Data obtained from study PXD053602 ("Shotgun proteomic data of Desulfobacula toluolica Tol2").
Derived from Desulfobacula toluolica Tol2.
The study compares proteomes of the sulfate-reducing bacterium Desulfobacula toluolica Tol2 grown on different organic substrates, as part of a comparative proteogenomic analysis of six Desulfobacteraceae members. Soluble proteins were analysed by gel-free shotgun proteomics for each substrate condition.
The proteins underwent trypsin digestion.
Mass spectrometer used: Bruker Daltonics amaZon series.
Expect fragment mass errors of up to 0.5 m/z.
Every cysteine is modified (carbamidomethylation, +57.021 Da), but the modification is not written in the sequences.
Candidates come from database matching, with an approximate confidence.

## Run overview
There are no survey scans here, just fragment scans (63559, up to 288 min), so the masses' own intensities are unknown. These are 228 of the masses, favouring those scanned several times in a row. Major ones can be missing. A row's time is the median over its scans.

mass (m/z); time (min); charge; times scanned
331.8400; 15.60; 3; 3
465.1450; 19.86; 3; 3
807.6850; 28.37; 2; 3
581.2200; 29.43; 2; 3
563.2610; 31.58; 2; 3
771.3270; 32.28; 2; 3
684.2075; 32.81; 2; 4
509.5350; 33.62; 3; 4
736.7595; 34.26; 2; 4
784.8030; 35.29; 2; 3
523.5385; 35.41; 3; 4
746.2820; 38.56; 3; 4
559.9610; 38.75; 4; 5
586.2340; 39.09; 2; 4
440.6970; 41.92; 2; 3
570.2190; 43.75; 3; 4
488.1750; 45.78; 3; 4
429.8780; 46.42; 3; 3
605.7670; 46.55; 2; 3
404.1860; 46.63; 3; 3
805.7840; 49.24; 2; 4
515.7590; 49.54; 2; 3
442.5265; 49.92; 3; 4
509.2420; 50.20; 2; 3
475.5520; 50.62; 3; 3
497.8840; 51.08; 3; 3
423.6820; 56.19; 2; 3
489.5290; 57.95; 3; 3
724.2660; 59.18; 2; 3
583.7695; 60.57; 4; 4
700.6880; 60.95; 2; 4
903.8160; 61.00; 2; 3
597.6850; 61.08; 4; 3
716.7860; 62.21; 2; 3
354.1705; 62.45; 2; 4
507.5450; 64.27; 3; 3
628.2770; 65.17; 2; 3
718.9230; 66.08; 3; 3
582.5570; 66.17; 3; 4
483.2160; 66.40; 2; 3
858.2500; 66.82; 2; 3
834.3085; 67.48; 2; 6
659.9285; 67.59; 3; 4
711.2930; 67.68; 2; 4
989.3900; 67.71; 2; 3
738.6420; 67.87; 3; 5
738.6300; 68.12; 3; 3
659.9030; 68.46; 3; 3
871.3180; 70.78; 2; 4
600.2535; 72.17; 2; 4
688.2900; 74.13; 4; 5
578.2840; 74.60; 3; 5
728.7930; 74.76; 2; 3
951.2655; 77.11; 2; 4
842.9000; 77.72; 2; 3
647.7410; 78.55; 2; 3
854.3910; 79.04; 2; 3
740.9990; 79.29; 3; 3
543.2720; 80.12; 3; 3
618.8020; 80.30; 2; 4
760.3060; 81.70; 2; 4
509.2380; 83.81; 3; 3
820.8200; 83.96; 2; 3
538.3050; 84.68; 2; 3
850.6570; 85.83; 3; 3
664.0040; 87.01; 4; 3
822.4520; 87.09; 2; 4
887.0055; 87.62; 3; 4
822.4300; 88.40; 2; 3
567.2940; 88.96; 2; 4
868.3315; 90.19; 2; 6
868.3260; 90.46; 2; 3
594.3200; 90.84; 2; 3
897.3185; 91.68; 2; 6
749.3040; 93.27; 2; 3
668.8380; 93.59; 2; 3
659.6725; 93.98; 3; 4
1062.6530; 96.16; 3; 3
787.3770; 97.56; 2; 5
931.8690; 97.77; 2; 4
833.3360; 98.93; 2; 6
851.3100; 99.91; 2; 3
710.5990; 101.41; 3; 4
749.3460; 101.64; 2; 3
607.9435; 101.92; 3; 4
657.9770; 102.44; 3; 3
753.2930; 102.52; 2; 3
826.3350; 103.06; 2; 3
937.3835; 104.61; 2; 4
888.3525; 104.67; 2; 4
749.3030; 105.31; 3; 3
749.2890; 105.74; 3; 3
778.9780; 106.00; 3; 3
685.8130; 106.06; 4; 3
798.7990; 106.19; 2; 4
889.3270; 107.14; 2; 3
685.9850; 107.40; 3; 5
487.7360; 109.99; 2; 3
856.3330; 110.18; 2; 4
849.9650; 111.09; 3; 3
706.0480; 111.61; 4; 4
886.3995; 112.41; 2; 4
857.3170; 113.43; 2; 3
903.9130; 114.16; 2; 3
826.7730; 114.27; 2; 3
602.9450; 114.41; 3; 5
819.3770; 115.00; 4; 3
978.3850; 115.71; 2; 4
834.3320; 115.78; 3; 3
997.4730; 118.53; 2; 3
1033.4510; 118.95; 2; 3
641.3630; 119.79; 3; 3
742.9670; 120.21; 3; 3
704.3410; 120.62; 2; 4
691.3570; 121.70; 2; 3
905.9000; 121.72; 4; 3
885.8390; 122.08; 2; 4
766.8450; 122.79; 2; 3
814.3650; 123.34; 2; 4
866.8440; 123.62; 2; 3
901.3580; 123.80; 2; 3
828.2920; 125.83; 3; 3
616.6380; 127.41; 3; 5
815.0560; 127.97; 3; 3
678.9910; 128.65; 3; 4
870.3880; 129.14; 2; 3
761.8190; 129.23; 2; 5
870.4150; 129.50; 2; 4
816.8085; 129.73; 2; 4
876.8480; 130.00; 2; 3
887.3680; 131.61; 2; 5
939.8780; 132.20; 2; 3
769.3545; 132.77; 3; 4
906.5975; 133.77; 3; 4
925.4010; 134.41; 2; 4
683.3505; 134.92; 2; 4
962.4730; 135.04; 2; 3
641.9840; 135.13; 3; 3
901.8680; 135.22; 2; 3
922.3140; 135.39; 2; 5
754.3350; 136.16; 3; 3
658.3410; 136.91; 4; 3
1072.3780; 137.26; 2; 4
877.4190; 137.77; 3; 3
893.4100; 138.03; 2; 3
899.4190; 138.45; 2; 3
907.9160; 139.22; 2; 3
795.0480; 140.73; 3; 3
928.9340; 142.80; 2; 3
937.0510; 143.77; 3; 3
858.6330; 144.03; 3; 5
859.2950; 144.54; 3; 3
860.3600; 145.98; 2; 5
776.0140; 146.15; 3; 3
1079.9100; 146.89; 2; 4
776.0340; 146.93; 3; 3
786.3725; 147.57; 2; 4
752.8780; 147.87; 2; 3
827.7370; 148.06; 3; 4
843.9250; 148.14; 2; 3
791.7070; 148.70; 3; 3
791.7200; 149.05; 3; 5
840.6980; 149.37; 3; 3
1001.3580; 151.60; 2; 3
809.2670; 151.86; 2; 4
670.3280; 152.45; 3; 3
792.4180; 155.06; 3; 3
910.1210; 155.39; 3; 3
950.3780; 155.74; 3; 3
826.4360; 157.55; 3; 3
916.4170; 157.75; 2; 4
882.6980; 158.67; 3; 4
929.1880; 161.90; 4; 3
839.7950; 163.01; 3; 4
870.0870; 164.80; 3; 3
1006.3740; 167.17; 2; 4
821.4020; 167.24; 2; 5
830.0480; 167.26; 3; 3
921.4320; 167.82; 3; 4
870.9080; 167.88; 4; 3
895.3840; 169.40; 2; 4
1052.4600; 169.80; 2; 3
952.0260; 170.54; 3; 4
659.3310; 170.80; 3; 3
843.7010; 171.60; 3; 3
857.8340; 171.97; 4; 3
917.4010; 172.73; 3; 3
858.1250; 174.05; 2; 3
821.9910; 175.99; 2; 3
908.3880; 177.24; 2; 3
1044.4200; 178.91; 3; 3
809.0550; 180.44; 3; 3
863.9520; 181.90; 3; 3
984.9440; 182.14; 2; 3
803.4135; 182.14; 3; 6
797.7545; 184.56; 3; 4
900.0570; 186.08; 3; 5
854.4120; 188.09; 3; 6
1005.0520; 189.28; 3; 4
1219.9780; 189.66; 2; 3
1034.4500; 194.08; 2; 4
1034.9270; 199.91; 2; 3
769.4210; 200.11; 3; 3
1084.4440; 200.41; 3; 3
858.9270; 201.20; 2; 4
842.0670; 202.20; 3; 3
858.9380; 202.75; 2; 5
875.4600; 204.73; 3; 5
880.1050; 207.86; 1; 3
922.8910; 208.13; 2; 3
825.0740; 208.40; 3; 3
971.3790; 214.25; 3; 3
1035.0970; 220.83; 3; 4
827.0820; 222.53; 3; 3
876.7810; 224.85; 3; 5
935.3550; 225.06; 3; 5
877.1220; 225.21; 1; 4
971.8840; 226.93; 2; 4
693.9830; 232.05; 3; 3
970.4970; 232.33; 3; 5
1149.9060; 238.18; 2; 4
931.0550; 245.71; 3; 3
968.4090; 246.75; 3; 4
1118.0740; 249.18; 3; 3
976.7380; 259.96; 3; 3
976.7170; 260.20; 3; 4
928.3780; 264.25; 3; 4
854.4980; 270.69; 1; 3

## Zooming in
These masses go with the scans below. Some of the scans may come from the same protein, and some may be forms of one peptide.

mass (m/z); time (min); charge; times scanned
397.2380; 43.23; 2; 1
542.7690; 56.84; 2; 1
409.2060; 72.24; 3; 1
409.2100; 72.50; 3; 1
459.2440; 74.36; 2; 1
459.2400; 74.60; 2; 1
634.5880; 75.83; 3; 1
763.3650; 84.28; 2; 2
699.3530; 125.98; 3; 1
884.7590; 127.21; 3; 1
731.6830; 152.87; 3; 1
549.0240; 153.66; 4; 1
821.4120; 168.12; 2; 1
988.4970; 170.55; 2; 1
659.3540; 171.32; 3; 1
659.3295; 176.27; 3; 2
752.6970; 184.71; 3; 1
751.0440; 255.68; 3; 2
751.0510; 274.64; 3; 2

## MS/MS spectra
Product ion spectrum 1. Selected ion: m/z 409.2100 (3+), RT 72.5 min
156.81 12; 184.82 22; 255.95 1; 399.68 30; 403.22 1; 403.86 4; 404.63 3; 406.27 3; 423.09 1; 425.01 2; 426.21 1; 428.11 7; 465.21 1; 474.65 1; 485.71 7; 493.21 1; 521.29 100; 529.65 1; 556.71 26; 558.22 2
Plausible peptides:
* IAAGDLHELMR (0.99)
From: AprA: adenylylsulfate reductase, alpha subunit (aprA, K0ND09)
Identified fragments:
* 184.82 = b2
* 399.68 = y6++
* 403.86 = b8++
* 428.11 = b5
* 485.71 = y8++
* 521.29 = y9++
* 556.71 = y10++

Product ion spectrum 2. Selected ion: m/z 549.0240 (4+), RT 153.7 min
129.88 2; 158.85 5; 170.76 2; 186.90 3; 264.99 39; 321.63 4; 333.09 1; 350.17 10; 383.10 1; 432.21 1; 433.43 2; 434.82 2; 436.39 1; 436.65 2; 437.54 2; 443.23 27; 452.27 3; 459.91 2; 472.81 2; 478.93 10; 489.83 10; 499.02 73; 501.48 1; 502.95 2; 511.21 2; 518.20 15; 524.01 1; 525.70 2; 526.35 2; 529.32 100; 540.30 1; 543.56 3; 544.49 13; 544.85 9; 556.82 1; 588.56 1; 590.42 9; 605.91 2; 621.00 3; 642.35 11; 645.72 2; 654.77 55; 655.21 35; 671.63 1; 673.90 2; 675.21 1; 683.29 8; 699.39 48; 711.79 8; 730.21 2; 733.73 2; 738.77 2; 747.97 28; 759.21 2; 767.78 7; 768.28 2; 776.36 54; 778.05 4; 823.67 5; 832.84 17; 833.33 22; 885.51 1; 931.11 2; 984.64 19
Plausible peptides:
* HVDDSVHLFEEWGLPVWK (0.99)
From: AprA: adenylylsulfate reductase, alpha subunit (aprA, K0ND09)
Identified fragments:
* 264.99 = y4++
* 321.63 = y5++
* 350.17 = y6++
* 443.23 = y7++ or b8-H2O++
* 452.27 = b8++
* 499.02 = b12+++
* 518.20 = b13+++
* 525.70 = b9++
* 529.32 = y4
* 544.49 = prec-H2O++++
* 590.42 = b10++
* 642.35 = y5
* 654.77 = b11++
* 683.29 = b17+++
* 699.39 = y6
* 738.77 = b12-H2O++
* 747.97 = b12++
* 776.36 = b13++
* 833.33 = b14++
* 931.11 = b16++

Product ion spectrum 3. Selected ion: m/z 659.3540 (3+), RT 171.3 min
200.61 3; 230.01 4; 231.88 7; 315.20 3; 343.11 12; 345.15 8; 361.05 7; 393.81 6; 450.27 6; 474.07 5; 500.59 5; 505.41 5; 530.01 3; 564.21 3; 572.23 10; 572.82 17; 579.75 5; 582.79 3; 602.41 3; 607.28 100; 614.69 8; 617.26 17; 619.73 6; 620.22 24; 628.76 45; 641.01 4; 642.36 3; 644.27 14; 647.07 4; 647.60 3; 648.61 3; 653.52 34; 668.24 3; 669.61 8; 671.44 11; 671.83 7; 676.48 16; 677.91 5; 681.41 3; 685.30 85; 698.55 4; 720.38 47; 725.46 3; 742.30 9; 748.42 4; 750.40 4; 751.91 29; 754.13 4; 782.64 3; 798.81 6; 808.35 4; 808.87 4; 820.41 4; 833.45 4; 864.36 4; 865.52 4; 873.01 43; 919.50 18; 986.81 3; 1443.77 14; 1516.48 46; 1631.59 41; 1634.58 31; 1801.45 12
Plausible peptides:
* NDLMGIVREDLIFDLGR (0.99)
From: AprA: adenylylsulfate reductase, alpha subunit (aprA, K0ND09)
Identified fragments:
* 230.01 = b2
* 315.20 = a3
* 343.11 = b3
* 345.15 = y3
* 450.27 = b8++
* 474.07 = b4
* 572.23 = b10++
* 607.28 = y5
* 617.26 = y10++
* 619.73 = b11-H2O++
* 628.76 = b11++
* 644.27 = b6
* 653.52 = prec-H2O+++
* 676.48 = b12-H2O++
* 685.30 = b12++
* 720.38 = y6
* 751.91 = y13++
* 833.45 = y7
* 873.01 = b15++
* 1631.59 = b14

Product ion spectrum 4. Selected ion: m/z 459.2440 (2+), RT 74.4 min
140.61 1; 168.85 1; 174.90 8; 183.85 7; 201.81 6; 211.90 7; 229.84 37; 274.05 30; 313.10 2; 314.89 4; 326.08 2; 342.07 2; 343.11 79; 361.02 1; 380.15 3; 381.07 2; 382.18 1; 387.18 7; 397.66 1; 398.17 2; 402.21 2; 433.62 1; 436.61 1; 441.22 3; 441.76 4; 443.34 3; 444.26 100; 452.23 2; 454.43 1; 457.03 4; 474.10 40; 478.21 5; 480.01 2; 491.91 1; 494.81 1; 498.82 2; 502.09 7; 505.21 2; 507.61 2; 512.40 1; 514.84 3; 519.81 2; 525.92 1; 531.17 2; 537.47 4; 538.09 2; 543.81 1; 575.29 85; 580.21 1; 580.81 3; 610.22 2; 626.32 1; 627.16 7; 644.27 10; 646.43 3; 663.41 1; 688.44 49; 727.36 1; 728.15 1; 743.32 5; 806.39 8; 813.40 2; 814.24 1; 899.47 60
Compared with scan 3, this peptide measures about 1058.57 Da lighter. Shared peaks include that scan's b2, b3, b4 and b6.
Plausible peptides:
* NDLMGIVR (0.99)
From: AprA: adenylylsulfate reductase, alpha subunit (aprA, K0ND09)
Identified fragments:
* 229.84 = b2
* 274.05 = y2
* 326.08 = b3-NH3
* 343.11 = b3
* 387.18 = y3
* 444.26 = y4
* 457.03 = b4-NH3
* 474.10 = b4
* 531.17 = b5
* 575.29 = y5
* 627.16 = b6-NH3
* 644.27 = b6
* 688.44 = y6
* 743.32 = b7

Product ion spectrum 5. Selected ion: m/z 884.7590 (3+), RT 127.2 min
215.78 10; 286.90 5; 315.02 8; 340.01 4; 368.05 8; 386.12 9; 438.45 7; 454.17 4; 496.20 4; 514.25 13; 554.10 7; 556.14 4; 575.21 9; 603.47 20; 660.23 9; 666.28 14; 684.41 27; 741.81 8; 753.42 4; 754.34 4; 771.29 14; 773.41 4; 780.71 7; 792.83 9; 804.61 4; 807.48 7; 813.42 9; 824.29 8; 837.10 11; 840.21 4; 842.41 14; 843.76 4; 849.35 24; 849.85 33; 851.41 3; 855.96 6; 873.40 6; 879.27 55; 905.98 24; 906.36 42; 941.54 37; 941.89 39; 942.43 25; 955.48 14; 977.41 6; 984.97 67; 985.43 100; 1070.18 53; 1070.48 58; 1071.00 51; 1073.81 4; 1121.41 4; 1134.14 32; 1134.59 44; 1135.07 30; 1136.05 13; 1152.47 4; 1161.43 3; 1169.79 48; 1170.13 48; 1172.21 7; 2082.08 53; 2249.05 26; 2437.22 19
Plausible peptides:
* SGAVAQGLSAINTYIGENKPEDYVR (0.99)
From: AprA: adenylylsulfate reductase, alpha subunit (aprA, K0ND09)
Identified fragments:
* 215.78 = b3
* 315.02 = b4
* 368.05 = b5-H2O
* 386.12 = b5
* 454.17 = y7++
* 496.20 = b6-H2O
* 514.25 = b6
* 554.10 = b7-NH3
* 575.21 = y9++
* 660.23 = y11++
* 666.28 = b8-H2O
* 684.41 = b8
* 741.81 = y12++
* 753.42 = b9-H2O
* 771.29 = b9
* 792.83 = y13++
* 813.42 = y22+++
* 824.29 = b10-H2O
* 837.10 = y23+++
* 840.21 = y14-H2O++
* 842.41 = b10
* 849.85 = y14++
* 855.96 = y24+++
* 905.98 = y15++
* 906.36 = y7
* 941.89 = y16++
* 955.48 = b11
* 977.41 = b20-H2O++
* 985.43 = y17++
* 1070.48 = y19++
* 1134.14 = y20++
* 1152.47 = b13-H2O
* 1169.79 = y21++
* 2082.08 = y18
* 2249.05 = y20-H2O
* 2437.22 = y22

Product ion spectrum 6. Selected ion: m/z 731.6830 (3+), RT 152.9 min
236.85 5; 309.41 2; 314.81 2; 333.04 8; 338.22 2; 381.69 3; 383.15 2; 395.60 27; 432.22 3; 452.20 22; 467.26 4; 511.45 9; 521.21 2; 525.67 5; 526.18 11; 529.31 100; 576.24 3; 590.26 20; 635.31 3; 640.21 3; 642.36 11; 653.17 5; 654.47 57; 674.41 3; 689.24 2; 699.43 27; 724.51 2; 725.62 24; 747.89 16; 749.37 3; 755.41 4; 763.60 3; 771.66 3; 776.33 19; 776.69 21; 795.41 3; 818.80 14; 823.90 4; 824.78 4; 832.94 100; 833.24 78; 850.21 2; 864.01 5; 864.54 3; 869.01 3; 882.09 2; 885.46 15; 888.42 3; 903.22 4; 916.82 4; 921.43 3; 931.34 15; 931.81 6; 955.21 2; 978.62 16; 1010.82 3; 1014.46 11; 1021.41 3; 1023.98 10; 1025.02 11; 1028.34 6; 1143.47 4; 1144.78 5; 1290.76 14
The same neutral mass as scan 2, in a different charge state. Recurring here: scan 2's b11++, b12++, b13++, b14++, b16++, y4, y5 and y6.
Plausible peptides:
* HVDDSVHLFEEWGLPVWK (0.99)
From: AprA: adenylylsulfate reductase, alpha subunit (aprA, K0ND09)
Identified fragments:
* 333.04 = y2
* 395.60 = b7++
* 432.22 = y3
* 452.20 = b8++
* 467.26 = b4
* 525.67 = b9++
* 529.31 = y4
* 590.26 = b10++
* 635.31 = b6-H2O
* 642.36 = y5
* 653.17 = b6
* 654.47 = b11++
* 699.43 = y6
* 725.62 = prec-H2O+++
* 747.89 = b12++
* 776.69 = b13++
* 823.90 = b14-H2O++
* 832.94 = b14++
* 864.01 = y14++
* 885.46 = y7
* 921.43 = y15++
* 931.34 = b16++
* 1014.46 = y8
* 1023.98 = b17++
* 1143.47 = y9
* 1290.76 = y10

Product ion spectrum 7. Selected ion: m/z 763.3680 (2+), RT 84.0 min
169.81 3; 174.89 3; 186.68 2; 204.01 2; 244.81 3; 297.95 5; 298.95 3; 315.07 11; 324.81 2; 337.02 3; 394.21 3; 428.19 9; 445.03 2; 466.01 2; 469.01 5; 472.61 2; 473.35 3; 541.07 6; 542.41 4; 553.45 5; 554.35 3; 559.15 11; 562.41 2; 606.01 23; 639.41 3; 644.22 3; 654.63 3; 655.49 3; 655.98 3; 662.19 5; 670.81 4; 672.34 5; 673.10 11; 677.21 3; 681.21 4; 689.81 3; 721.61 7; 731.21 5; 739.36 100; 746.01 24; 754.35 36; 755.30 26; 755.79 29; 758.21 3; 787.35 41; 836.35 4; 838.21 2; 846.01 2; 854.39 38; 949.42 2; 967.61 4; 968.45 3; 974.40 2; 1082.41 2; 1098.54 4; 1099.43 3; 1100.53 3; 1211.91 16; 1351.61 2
Plausible peptides:
* WQIMIN(deam)GESYKR (0.99)
From: AprA: adenylylsulfate reductase, alpha subunit (aprA, K0ND09)
Identified fragments:
* 315.07 = b2
* 428.19 = b3
* 553.45 = y4
* 559.15 = b4
* 672.34 = b5
* 739.36 = y6
* 754.35 = prec-H2O++
* 787.35 = b6
* 836.35 = y7-H2O
* 854.39 = y7
* 949.42 = y8-H2O
* 967.61 = y8
* 968.45 = y8 13C
* 1098.54 = y9
* 1099.43 = y9 13C
* 1351.61 = b11

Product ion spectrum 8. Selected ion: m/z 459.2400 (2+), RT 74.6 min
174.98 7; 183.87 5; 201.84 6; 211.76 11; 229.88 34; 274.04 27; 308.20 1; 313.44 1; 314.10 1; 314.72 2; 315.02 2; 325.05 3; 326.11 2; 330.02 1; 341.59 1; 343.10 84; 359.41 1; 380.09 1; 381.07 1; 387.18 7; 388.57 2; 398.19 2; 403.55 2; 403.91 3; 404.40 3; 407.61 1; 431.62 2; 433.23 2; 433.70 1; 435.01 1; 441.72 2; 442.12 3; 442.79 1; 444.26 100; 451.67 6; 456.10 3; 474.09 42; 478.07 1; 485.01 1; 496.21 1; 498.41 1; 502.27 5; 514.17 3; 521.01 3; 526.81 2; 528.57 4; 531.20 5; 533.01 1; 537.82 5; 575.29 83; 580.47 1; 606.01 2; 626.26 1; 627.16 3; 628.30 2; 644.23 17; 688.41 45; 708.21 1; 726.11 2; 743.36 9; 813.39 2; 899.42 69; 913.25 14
Same precursor as scan 4 and at about the same time. Recurring here: scan 4's b5, b6, b7, y2, y3, y4, y5 and y6.
Plausible peptides:
* NDLMGIVR (0.99)
From: AprA: adenylylsulfate reductase, alpha subunit (aprA, K0ND09)
Identified fragments:
* 174.98 = y1
* 229.88 = b2
* 274.04 = y2
* 325.05 = b3-H2O
* 343.10 = b3
* 387.18 = y3
* 444.26 = y4
* 456.10 = b4-H2O
* 474.09 = b4
* 514.17 = b5-NH3
* 531.20 = b5
* 575.29 = y5
* 627.16 = b6-NH3
* 628.30 = b6-NH3 13C
* 644.23 = b6
* 688.41 = y6
* 743.36 = b7

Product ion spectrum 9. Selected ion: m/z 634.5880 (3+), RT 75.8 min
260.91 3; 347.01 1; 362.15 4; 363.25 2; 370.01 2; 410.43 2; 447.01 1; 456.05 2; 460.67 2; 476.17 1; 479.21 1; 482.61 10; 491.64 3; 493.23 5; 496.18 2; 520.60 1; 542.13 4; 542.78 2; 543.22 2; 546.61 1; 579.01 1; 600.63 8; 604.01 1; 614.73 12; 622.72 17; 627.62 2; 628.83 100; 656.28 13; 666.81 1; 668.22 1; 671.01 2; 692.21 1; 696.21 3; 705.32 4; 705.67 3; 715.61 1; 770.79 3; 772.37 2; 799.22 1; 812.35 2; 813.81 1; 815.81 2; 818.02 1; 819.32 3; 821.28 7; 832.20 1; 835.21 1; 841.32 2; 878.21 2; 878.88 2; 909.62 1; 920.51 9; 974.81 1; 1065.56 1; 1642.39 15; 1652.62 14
Plausible peptides:
* MTNEYGGGTATYYMTGGK (0.99)
From: AprA: adenylylsulfate reductase, alpha subunit (aprA, K0ND09)
Identified fragments:
* 362.15 = y4
* 410.43 = y7++
* 460.67 = y8++
* 482.61 = b10-H2O++
* 491.64 = b10++
* 493.23 = y5
* 542.13 = b11++
* 614.73 = b12-H2O++
* 628.83 = prec-H2O+++
* 656.28 = y6
* 696.21 = b6
* 770.79 = b14++
* 812.35 = b15-H2O++
* 819.32 = y7
* 821.28 = b15++
* 920.51 = y8
* 1652.62 = y16-NH3

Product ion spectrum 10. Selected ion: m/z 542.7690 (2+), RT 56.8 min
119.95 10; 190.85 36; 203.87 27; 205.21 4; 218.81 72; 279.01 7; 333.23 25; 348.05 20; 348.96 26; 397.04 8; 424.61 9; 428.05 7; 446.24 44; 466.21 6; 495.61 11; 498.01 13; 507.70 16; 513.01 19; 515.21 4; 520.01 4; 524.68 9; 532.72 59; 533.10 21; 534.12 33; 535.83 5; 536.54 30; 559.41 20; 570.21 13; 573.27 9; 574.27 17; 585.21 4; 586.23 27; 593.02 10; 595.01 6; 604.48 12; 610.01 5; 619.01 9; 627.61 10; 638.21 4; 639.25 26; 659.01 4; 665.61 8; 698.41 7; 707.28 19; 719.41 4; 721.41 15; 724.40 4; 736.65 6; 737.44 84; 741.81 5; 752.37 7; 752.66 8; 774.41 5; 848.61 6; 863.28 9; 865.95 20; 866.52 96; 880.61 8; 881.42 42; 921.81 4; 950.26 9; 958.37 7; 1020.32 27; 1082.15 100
Plausible peptides:
* AFEYQIEGK (0.99)
From: KorB: 2-oxoglutarate synthase, beta subunit (2-ketoglutarate oxidoreductase beta chain) (korB, K0NGD4)
Identified fragments:
* 119.95 = immonium F
* 190.85 = a2
* 203.87 = y2
* 218.81 = b2
* 333.23 = y3
* 348.05 = b3
* 446.24 = y4
* 534.12 = prec-H2O++
* 574.27 = y5
* 639.25 = b5
* 719.41 = y6-H2O
* 724.40 = a6
* 737.44 = y6
* 752.37 = b6
* 863.28 = b7-H2O
* 866.52 = y7
* 881.42 = b7

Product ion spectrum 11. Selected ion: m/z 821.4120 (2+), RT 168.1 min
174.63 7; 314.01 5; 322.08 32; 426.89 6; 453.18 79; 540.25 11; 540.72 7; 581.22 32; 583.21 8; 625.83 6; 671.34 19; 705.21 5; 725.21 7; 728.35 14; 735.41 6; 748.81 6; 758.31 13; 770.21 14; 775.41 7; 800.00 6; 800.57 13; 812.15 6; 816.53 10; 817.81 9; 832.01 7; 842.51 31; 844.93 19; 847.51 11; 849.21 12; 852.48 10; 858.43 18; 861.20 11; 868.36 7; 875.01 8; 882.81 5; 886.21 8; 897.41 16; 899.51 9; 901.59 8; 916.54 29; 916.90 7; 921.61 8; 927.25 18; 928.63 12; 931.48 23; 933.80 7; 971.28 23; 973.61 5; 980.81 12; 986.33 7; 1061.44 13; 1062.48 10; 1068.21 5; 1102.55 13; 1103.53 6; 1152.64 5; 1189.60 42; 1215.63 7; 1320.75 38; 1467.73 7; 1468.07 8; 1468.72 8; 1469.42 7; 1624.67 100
Plausible peptides:
* ALEILMENFQMFR (0.99)
From: AprA: adenylylsulfate reductase, alpha subunit (aprA, K0ND09)
Identified fragments:
* 314.01 = b3
* 322.08 = y2
* 453.18 = y3
* 540.25 = b5
* 581.22 = y4
* 671.34 = b6
* 728.35 = y5
* 800.57 = b7
* 842.51 = y6
* 897.41 = b8-NH3
* 971.28 = y7
* 1061.44 = b9
* 1062.48 = b9 13C
* 1102.55 = y8
* 1103.53 = y8 13C
* 1189.60 = b10
* 1215.63 = y9
* 1320.75 = b11
* 1467.73 = b12

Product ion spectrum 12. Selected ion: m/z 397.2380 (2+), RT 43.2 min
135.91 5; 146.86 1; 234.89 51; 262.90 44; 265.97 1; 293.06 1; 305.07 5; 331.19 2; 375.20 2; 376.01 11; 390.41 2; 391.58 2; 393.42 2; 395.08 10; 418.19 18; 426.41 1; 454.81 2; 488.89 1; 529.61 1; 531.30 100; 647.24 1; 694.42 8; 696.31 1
Plausible peptides:
* VYIISAK (0.98)
From: AprA: adenylylsulfate reductase, alpha subunit (aprA, K0ND09)
Identified fragments:
* 135.91 = immonium Y
* 234.89 = a2
* 262.90 = b2
* 305.07 = y3
* 376.01 = b3
* 418.19 = y4
* 531.30 = y5
* 694.42 = y6

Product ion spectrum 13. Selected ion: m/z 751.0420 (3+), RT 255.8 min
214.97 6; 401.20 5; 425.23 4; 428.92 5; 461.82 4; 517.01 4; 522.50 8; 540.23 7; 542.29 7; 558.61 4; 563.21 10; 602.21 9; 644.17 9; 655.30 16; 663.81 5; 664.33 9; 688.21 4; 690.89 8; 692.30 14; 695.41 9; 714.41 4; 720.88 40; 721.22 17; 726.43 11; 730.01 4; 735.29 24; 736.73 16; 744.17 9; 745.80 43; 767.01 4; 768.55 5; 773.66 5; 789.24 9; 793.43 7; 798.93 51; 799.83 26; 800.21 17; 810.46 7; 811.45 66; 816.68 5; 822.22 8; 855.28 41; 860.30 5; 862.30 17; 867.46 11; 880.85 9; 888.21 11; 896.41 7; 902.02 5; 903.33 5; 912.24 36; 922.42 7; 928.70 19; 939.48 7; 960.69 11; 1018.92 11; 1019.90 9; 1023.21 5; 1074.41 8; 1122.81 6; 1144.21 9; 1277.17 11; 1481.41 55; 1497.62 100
Plausible peptides:
* DVDVLIVGGGMAACGTAFEIKK (0.99)
From: AprA: adenylylsulfate reductase, alpha subunit (aprA, K0ND09)
Identified fragments:
* 214.97 = b2
* 401.20 = a4
* 542.29 = b5
* 563.21 = y10++
* 655.30 = b6
* 663.81 = y12++
* 664.33 = y5
* 692.30 = y13++
* 720.88 = y14++
* 726.43 = a7
* 735.29 = y6
* 793.43 = b8-H2O
* 798.93 = y16++
* 811.45 = b8
* 855.28 = y17++
* 912.24 = y18++
* 1018.92 = y20++
* 1497.62 = y15

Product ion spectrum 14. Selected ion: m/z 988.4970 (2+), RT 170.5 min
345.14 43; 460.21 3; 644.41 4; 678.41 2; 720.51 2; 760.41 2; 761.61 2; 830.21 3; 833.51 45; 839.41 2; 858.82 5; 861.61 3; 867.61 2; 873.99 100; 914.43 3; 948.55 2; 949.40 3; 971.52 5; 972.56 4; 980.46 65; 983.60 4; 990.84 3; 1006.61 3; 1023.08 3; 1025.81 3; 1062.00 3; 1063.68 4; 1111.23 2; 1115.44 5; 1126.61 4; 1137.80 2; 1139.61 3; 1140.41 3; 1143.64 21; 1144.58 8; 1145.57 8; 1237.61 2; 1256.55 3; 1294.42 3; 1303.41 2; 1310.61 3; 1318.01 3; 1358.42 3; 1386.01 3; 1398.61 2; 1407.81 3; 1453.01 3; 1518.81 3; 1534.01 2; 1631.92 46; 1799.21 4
The same neutral mass as scan 3, in a different charge state. Shared peaks include that scan's b6, b14, y3, y6 and y7.
Plausible peptides:
* NDLMGIVREDLIFDLGR (0.90)
From: AprA: adenylylsulfate reductase, alpha subunit (aprA, K0ND09)
Identified fragments:
* 345.14 = y3
* 460.21 = y4
* 644.41 = b6
* 720.51 = y6
* 833.51 = y7
* 873.99 = y15++
* 948.55 = y8
* 980.46 = prec-NH3++
* 1126.61 = b10-NH3
* 1143.64 = b10
* 1144.58 = b10 13C
* 1256.55 = b11
* 1631.92 = b14

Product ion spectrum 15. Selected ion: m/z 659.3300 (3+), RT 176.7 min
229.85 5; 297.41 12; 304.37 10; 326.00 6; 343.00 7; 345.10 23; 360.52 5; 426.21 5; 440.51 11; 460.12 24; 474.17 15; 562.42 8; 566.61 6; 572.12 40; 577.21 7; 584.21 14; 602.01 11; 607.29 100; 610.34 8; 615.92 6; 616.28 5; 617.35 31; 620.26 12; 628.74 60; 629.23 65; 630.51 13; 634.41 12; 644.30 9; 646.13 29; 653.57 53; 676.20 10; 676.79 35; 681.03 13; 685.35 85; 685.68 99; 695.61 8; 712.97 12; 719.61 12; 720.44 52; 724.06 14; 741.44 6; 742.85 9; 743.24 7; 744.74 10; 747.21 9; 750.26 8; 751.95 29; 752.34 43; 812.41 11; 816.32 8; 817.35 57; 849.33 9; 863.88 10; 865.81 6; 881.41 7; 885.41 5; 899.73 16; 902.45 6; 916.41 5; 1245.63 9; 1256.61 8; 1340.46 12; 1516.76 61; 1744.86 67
Same neutral mass as scan 14, in a different charge state, but 6 min later. Shared peaks include scan 14's b6, b11, y3, y4 and y6.
Plausible peptides:
* NDLMGIVREDLIFDLGR (0.99)
From: AprA: adenylylsulfate reductase, alpha subunit (aprA, K0ND09)
Identified fragments:
* 304.37 = y5++
* 343.00 = b3
* 345.10 = y3
* 460.12 = y4
* 474.17 = b4
* 572.12 = b10++
* 607.29 = y5
* 616.28 = a6
* 617.35 = y10++
* 620.26 = b11-NH3++ or b11-H2O++
* 629.23 = b11++
* 644.30 = b6
* 653.57 = prec-H2O+++
* 676.79 = b12-H2O++ or b12-NH3++
* 685.68 = b12++
* 720.44 = y6
* 742.85 = y13-H2O++
* 750.26 = b13-H2O++ or b13-NH3++
* 752.34 = y13++
* 817.35 = y14++
* 863.88 = b15-H2O++
* 881.41 = b8-H2O
* 1256.61 = b11
* 1516.76 = b13
* 1744.86 = b15

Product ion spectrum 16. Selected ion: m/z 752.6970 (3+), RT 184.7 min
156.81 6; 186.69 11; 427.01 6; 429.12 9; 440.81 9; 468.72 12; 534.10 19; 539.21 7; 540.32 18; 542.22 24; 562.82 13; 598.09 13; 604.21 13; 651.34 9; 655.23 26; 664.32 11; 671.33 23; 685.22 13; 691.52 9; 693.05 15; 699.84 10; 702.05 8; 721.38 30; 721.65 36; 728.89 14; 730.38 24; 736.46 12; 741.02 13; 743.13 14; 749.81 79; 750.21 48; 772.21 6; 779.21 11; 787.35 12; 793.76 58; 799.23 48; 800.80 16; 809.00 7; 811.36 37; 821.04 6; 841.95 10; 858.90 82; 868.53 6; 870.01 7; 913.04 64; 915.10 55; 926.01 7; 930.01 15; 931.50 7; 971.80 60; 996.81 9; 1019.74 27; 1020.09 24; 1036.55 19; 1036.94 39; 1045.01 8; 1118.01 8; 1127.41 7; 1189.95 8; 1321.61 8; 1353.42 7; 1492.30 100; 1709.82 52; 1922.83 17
Plausible peptides:
* ALEILMENFQMFREDLEK (0.99)
From: AprA: adenylylsulfate reductase, alpha subunit (aprA, K0ND09)
Identified fragments:
* 427.01 = b4
* 468.72 = y7++
* 540.32 = b5
* 598.09 = y9++
* 671.33 = b6
* 691.52 = y16+++
* 728.89 = y11++
* 793.76 = y12++
* 858.90 = y13++
* 915.10 = y14++
* 971.80 = y15++
* 1036.94 = y16++

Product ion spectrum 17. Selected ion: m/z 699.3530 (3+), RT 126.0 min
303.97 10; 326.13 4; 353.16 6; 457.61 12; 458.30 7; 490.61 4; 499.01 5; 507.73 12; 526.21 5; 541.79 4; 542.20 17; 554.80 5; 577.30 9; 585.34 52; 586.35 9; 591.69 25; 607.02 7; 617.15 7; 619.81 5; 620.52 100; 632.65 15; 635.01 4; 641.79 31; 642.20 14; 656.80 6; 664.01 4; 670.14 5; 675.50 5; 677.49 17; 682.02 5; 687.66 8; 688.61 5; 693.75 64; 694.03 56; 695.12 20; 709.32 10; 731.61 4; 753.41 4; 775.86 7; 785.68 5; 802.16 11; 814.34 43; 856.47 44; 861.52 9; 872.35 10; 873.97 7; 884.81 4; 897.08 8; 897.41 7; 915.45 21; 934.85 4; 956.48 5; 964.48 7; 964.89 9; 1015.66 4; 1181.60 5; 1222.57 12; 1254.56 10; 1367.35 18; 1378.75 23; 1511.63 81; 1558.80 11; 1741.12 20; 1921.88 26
Plausible peptides:
* APAIKDIFPEVTNDPLAER (0.99)
From: RnfG: electron transport complex protein RnfG (rnfG, K0NEA3)
Identified fragments:
* 303.97 = y2
* 353.16 = b4
* 458.30 = y8++
* 507.73 = y9++
* 542.20 = b10++
* 585.34 = y5
* 586.35 = y5 13C
* 591.69 = b11++
* 619.81 = y16+++
* 620.52 = y11++
* 632.65 = b12-H2O++
* 641.79 = b12++
* 709.32 = b7
* 814.34 = y7
* 856.47 = b8
* 861.52 = b16++
* 872.35 = y15++
* 897.08 = b17++
* 915.45 = y8
* 964.89 = y17++
* 1181.60 = b11
* 1222.57 = y11-H2O
* 1378.75 = b13-H2O
* 1511.63 = b14
* 1921.88 = b18

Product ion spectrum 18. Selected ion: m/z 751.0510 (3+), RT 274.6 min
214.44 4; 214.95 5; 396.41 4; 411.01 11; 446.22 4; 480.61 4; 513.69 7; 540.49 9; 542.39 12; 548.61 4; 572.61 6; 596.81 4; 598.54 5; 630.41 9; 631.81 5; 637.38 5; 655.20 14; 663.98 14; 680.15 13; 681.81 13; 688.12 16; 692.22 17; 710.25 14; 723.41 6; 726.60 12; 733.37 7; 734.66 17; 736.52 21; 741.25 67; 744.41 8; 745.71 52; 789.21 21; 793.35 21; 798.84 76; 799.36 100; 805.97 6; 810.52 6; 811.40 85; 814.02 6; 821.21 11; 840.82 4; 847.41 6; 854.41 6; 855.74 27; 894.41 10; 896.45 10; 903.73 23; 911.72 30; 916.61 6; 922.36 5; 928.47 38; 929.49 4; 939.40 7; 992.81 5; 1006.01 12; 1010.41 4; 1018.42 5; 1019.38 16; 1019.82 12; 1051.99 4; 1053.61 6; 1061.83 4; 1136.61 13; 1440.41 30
The same precursor as scan 13, but 19 min later. The peaks in common include that scan's b5, b6, b8, y12++, y13++, y16++, y17++ and y20++.
Plausible peptides:
* DVDVLIVGGGMAACGTAFEIKK (0.90)
From: AprA: adenylylsulfate reductase, alpha subunit (aprA, K0ND09)
Identified fragments:
* 214.95 = b2
* 411.01 = b4-H2O
* 542.39 = b5
* 598.54 = y11++
* 655.20 = b6
* 663.98 = y12++
* 680.15 = b14++
* 692.22 = y13++
* 793.35 = b8-H2O
* 799.36 = y16++
* 811.40 = b8
* 855.74 = y17++
* 911.72 = y18++
* 1019.38 = y20++
* 1440.41 = y14

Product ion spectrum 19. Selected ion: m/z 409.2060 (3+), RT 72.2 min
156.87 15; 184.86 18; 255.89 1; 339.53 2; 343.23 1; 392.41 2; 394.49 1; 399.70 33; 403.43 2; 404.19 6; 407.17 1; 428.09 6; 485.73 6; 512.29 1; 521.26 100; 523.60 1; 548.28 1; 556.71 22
The same precursor as scan 1 and at about the same time. Shared peaks include that scan's b2, b5, b8++, y6++, y8++, y9++ and y10++.
Plausible peptides:
* IAAGDLHELMR (0.99)
From: AprA: adenylylsulfate reductase, alpha subunit (aprA, K0ND09)
Identified fragments:
* 184.86 = b2
* 399.70 = y6++
* 404.19 = b8++
* 428.09 = b5
* 485.73 = y8++
* 521.26 = y9++
* 556.71 = y10++

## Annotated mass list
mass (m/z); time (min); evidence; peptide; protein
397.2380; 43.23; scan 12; VYIISAK; aprA
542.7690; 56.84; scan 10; AFEYQIEGK; korB
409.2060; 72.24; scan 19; IAAGDLHELMR; aprA
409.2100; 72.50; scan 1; IAAGDLHELMR; aprA
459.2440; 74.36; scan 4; NDLMGIVR; aprA
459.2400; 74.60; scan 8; NDLMGIVR; aprA
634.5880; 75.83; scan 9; MTNEYGGGTATYYMTGGK; aprA
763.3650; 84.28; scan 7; WQIMIN(deam)GESYKR; aprA
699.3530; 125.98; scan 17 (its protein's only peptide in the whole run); APAIKDIFPEVTNDPLAER; rnfG (rests on one peptide)
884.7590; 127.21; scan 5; SGAVAQGLSAINTYIGENKPEDYVR; aprA
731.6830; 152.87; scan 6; HVDDSVHLFEEWGLPVWK; aprA
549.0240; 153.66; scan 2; HVDDSVHLFEEWGLPVWK; aprA
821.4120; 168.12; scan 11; ALEILMENFQMFR; aprA
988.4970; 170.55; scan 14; NDLMGIVREDLIFDLGR; aprA
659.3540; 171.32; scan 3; NDLMGIVREDLIFDLGR; aprA
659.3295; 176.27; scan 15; NDLMGIVREDLIFDLGR; aprA
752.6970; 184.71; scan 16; ALEILMENFQMFREDLEK; aprA
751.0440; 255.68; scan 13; DVDVLIVGGGMAACGTAFEIKK; aprA
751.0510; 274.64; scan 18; DVDVLIVGGGMAACGTAFEIKK; aprA

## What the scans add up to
- Scans 1, 2, 3, 4, 5, 6, 7, 8, 9, 11, 12, 13, 14, 15, 16, 18 and 19: 11 peptides of AprA: adenylylsulfate reductase, alpha subunit (aprA, K0ND09). These scans cover residues 23-44, 63-87, 91-125, 156-167, 214-220 and 535-581 of its 652 residues.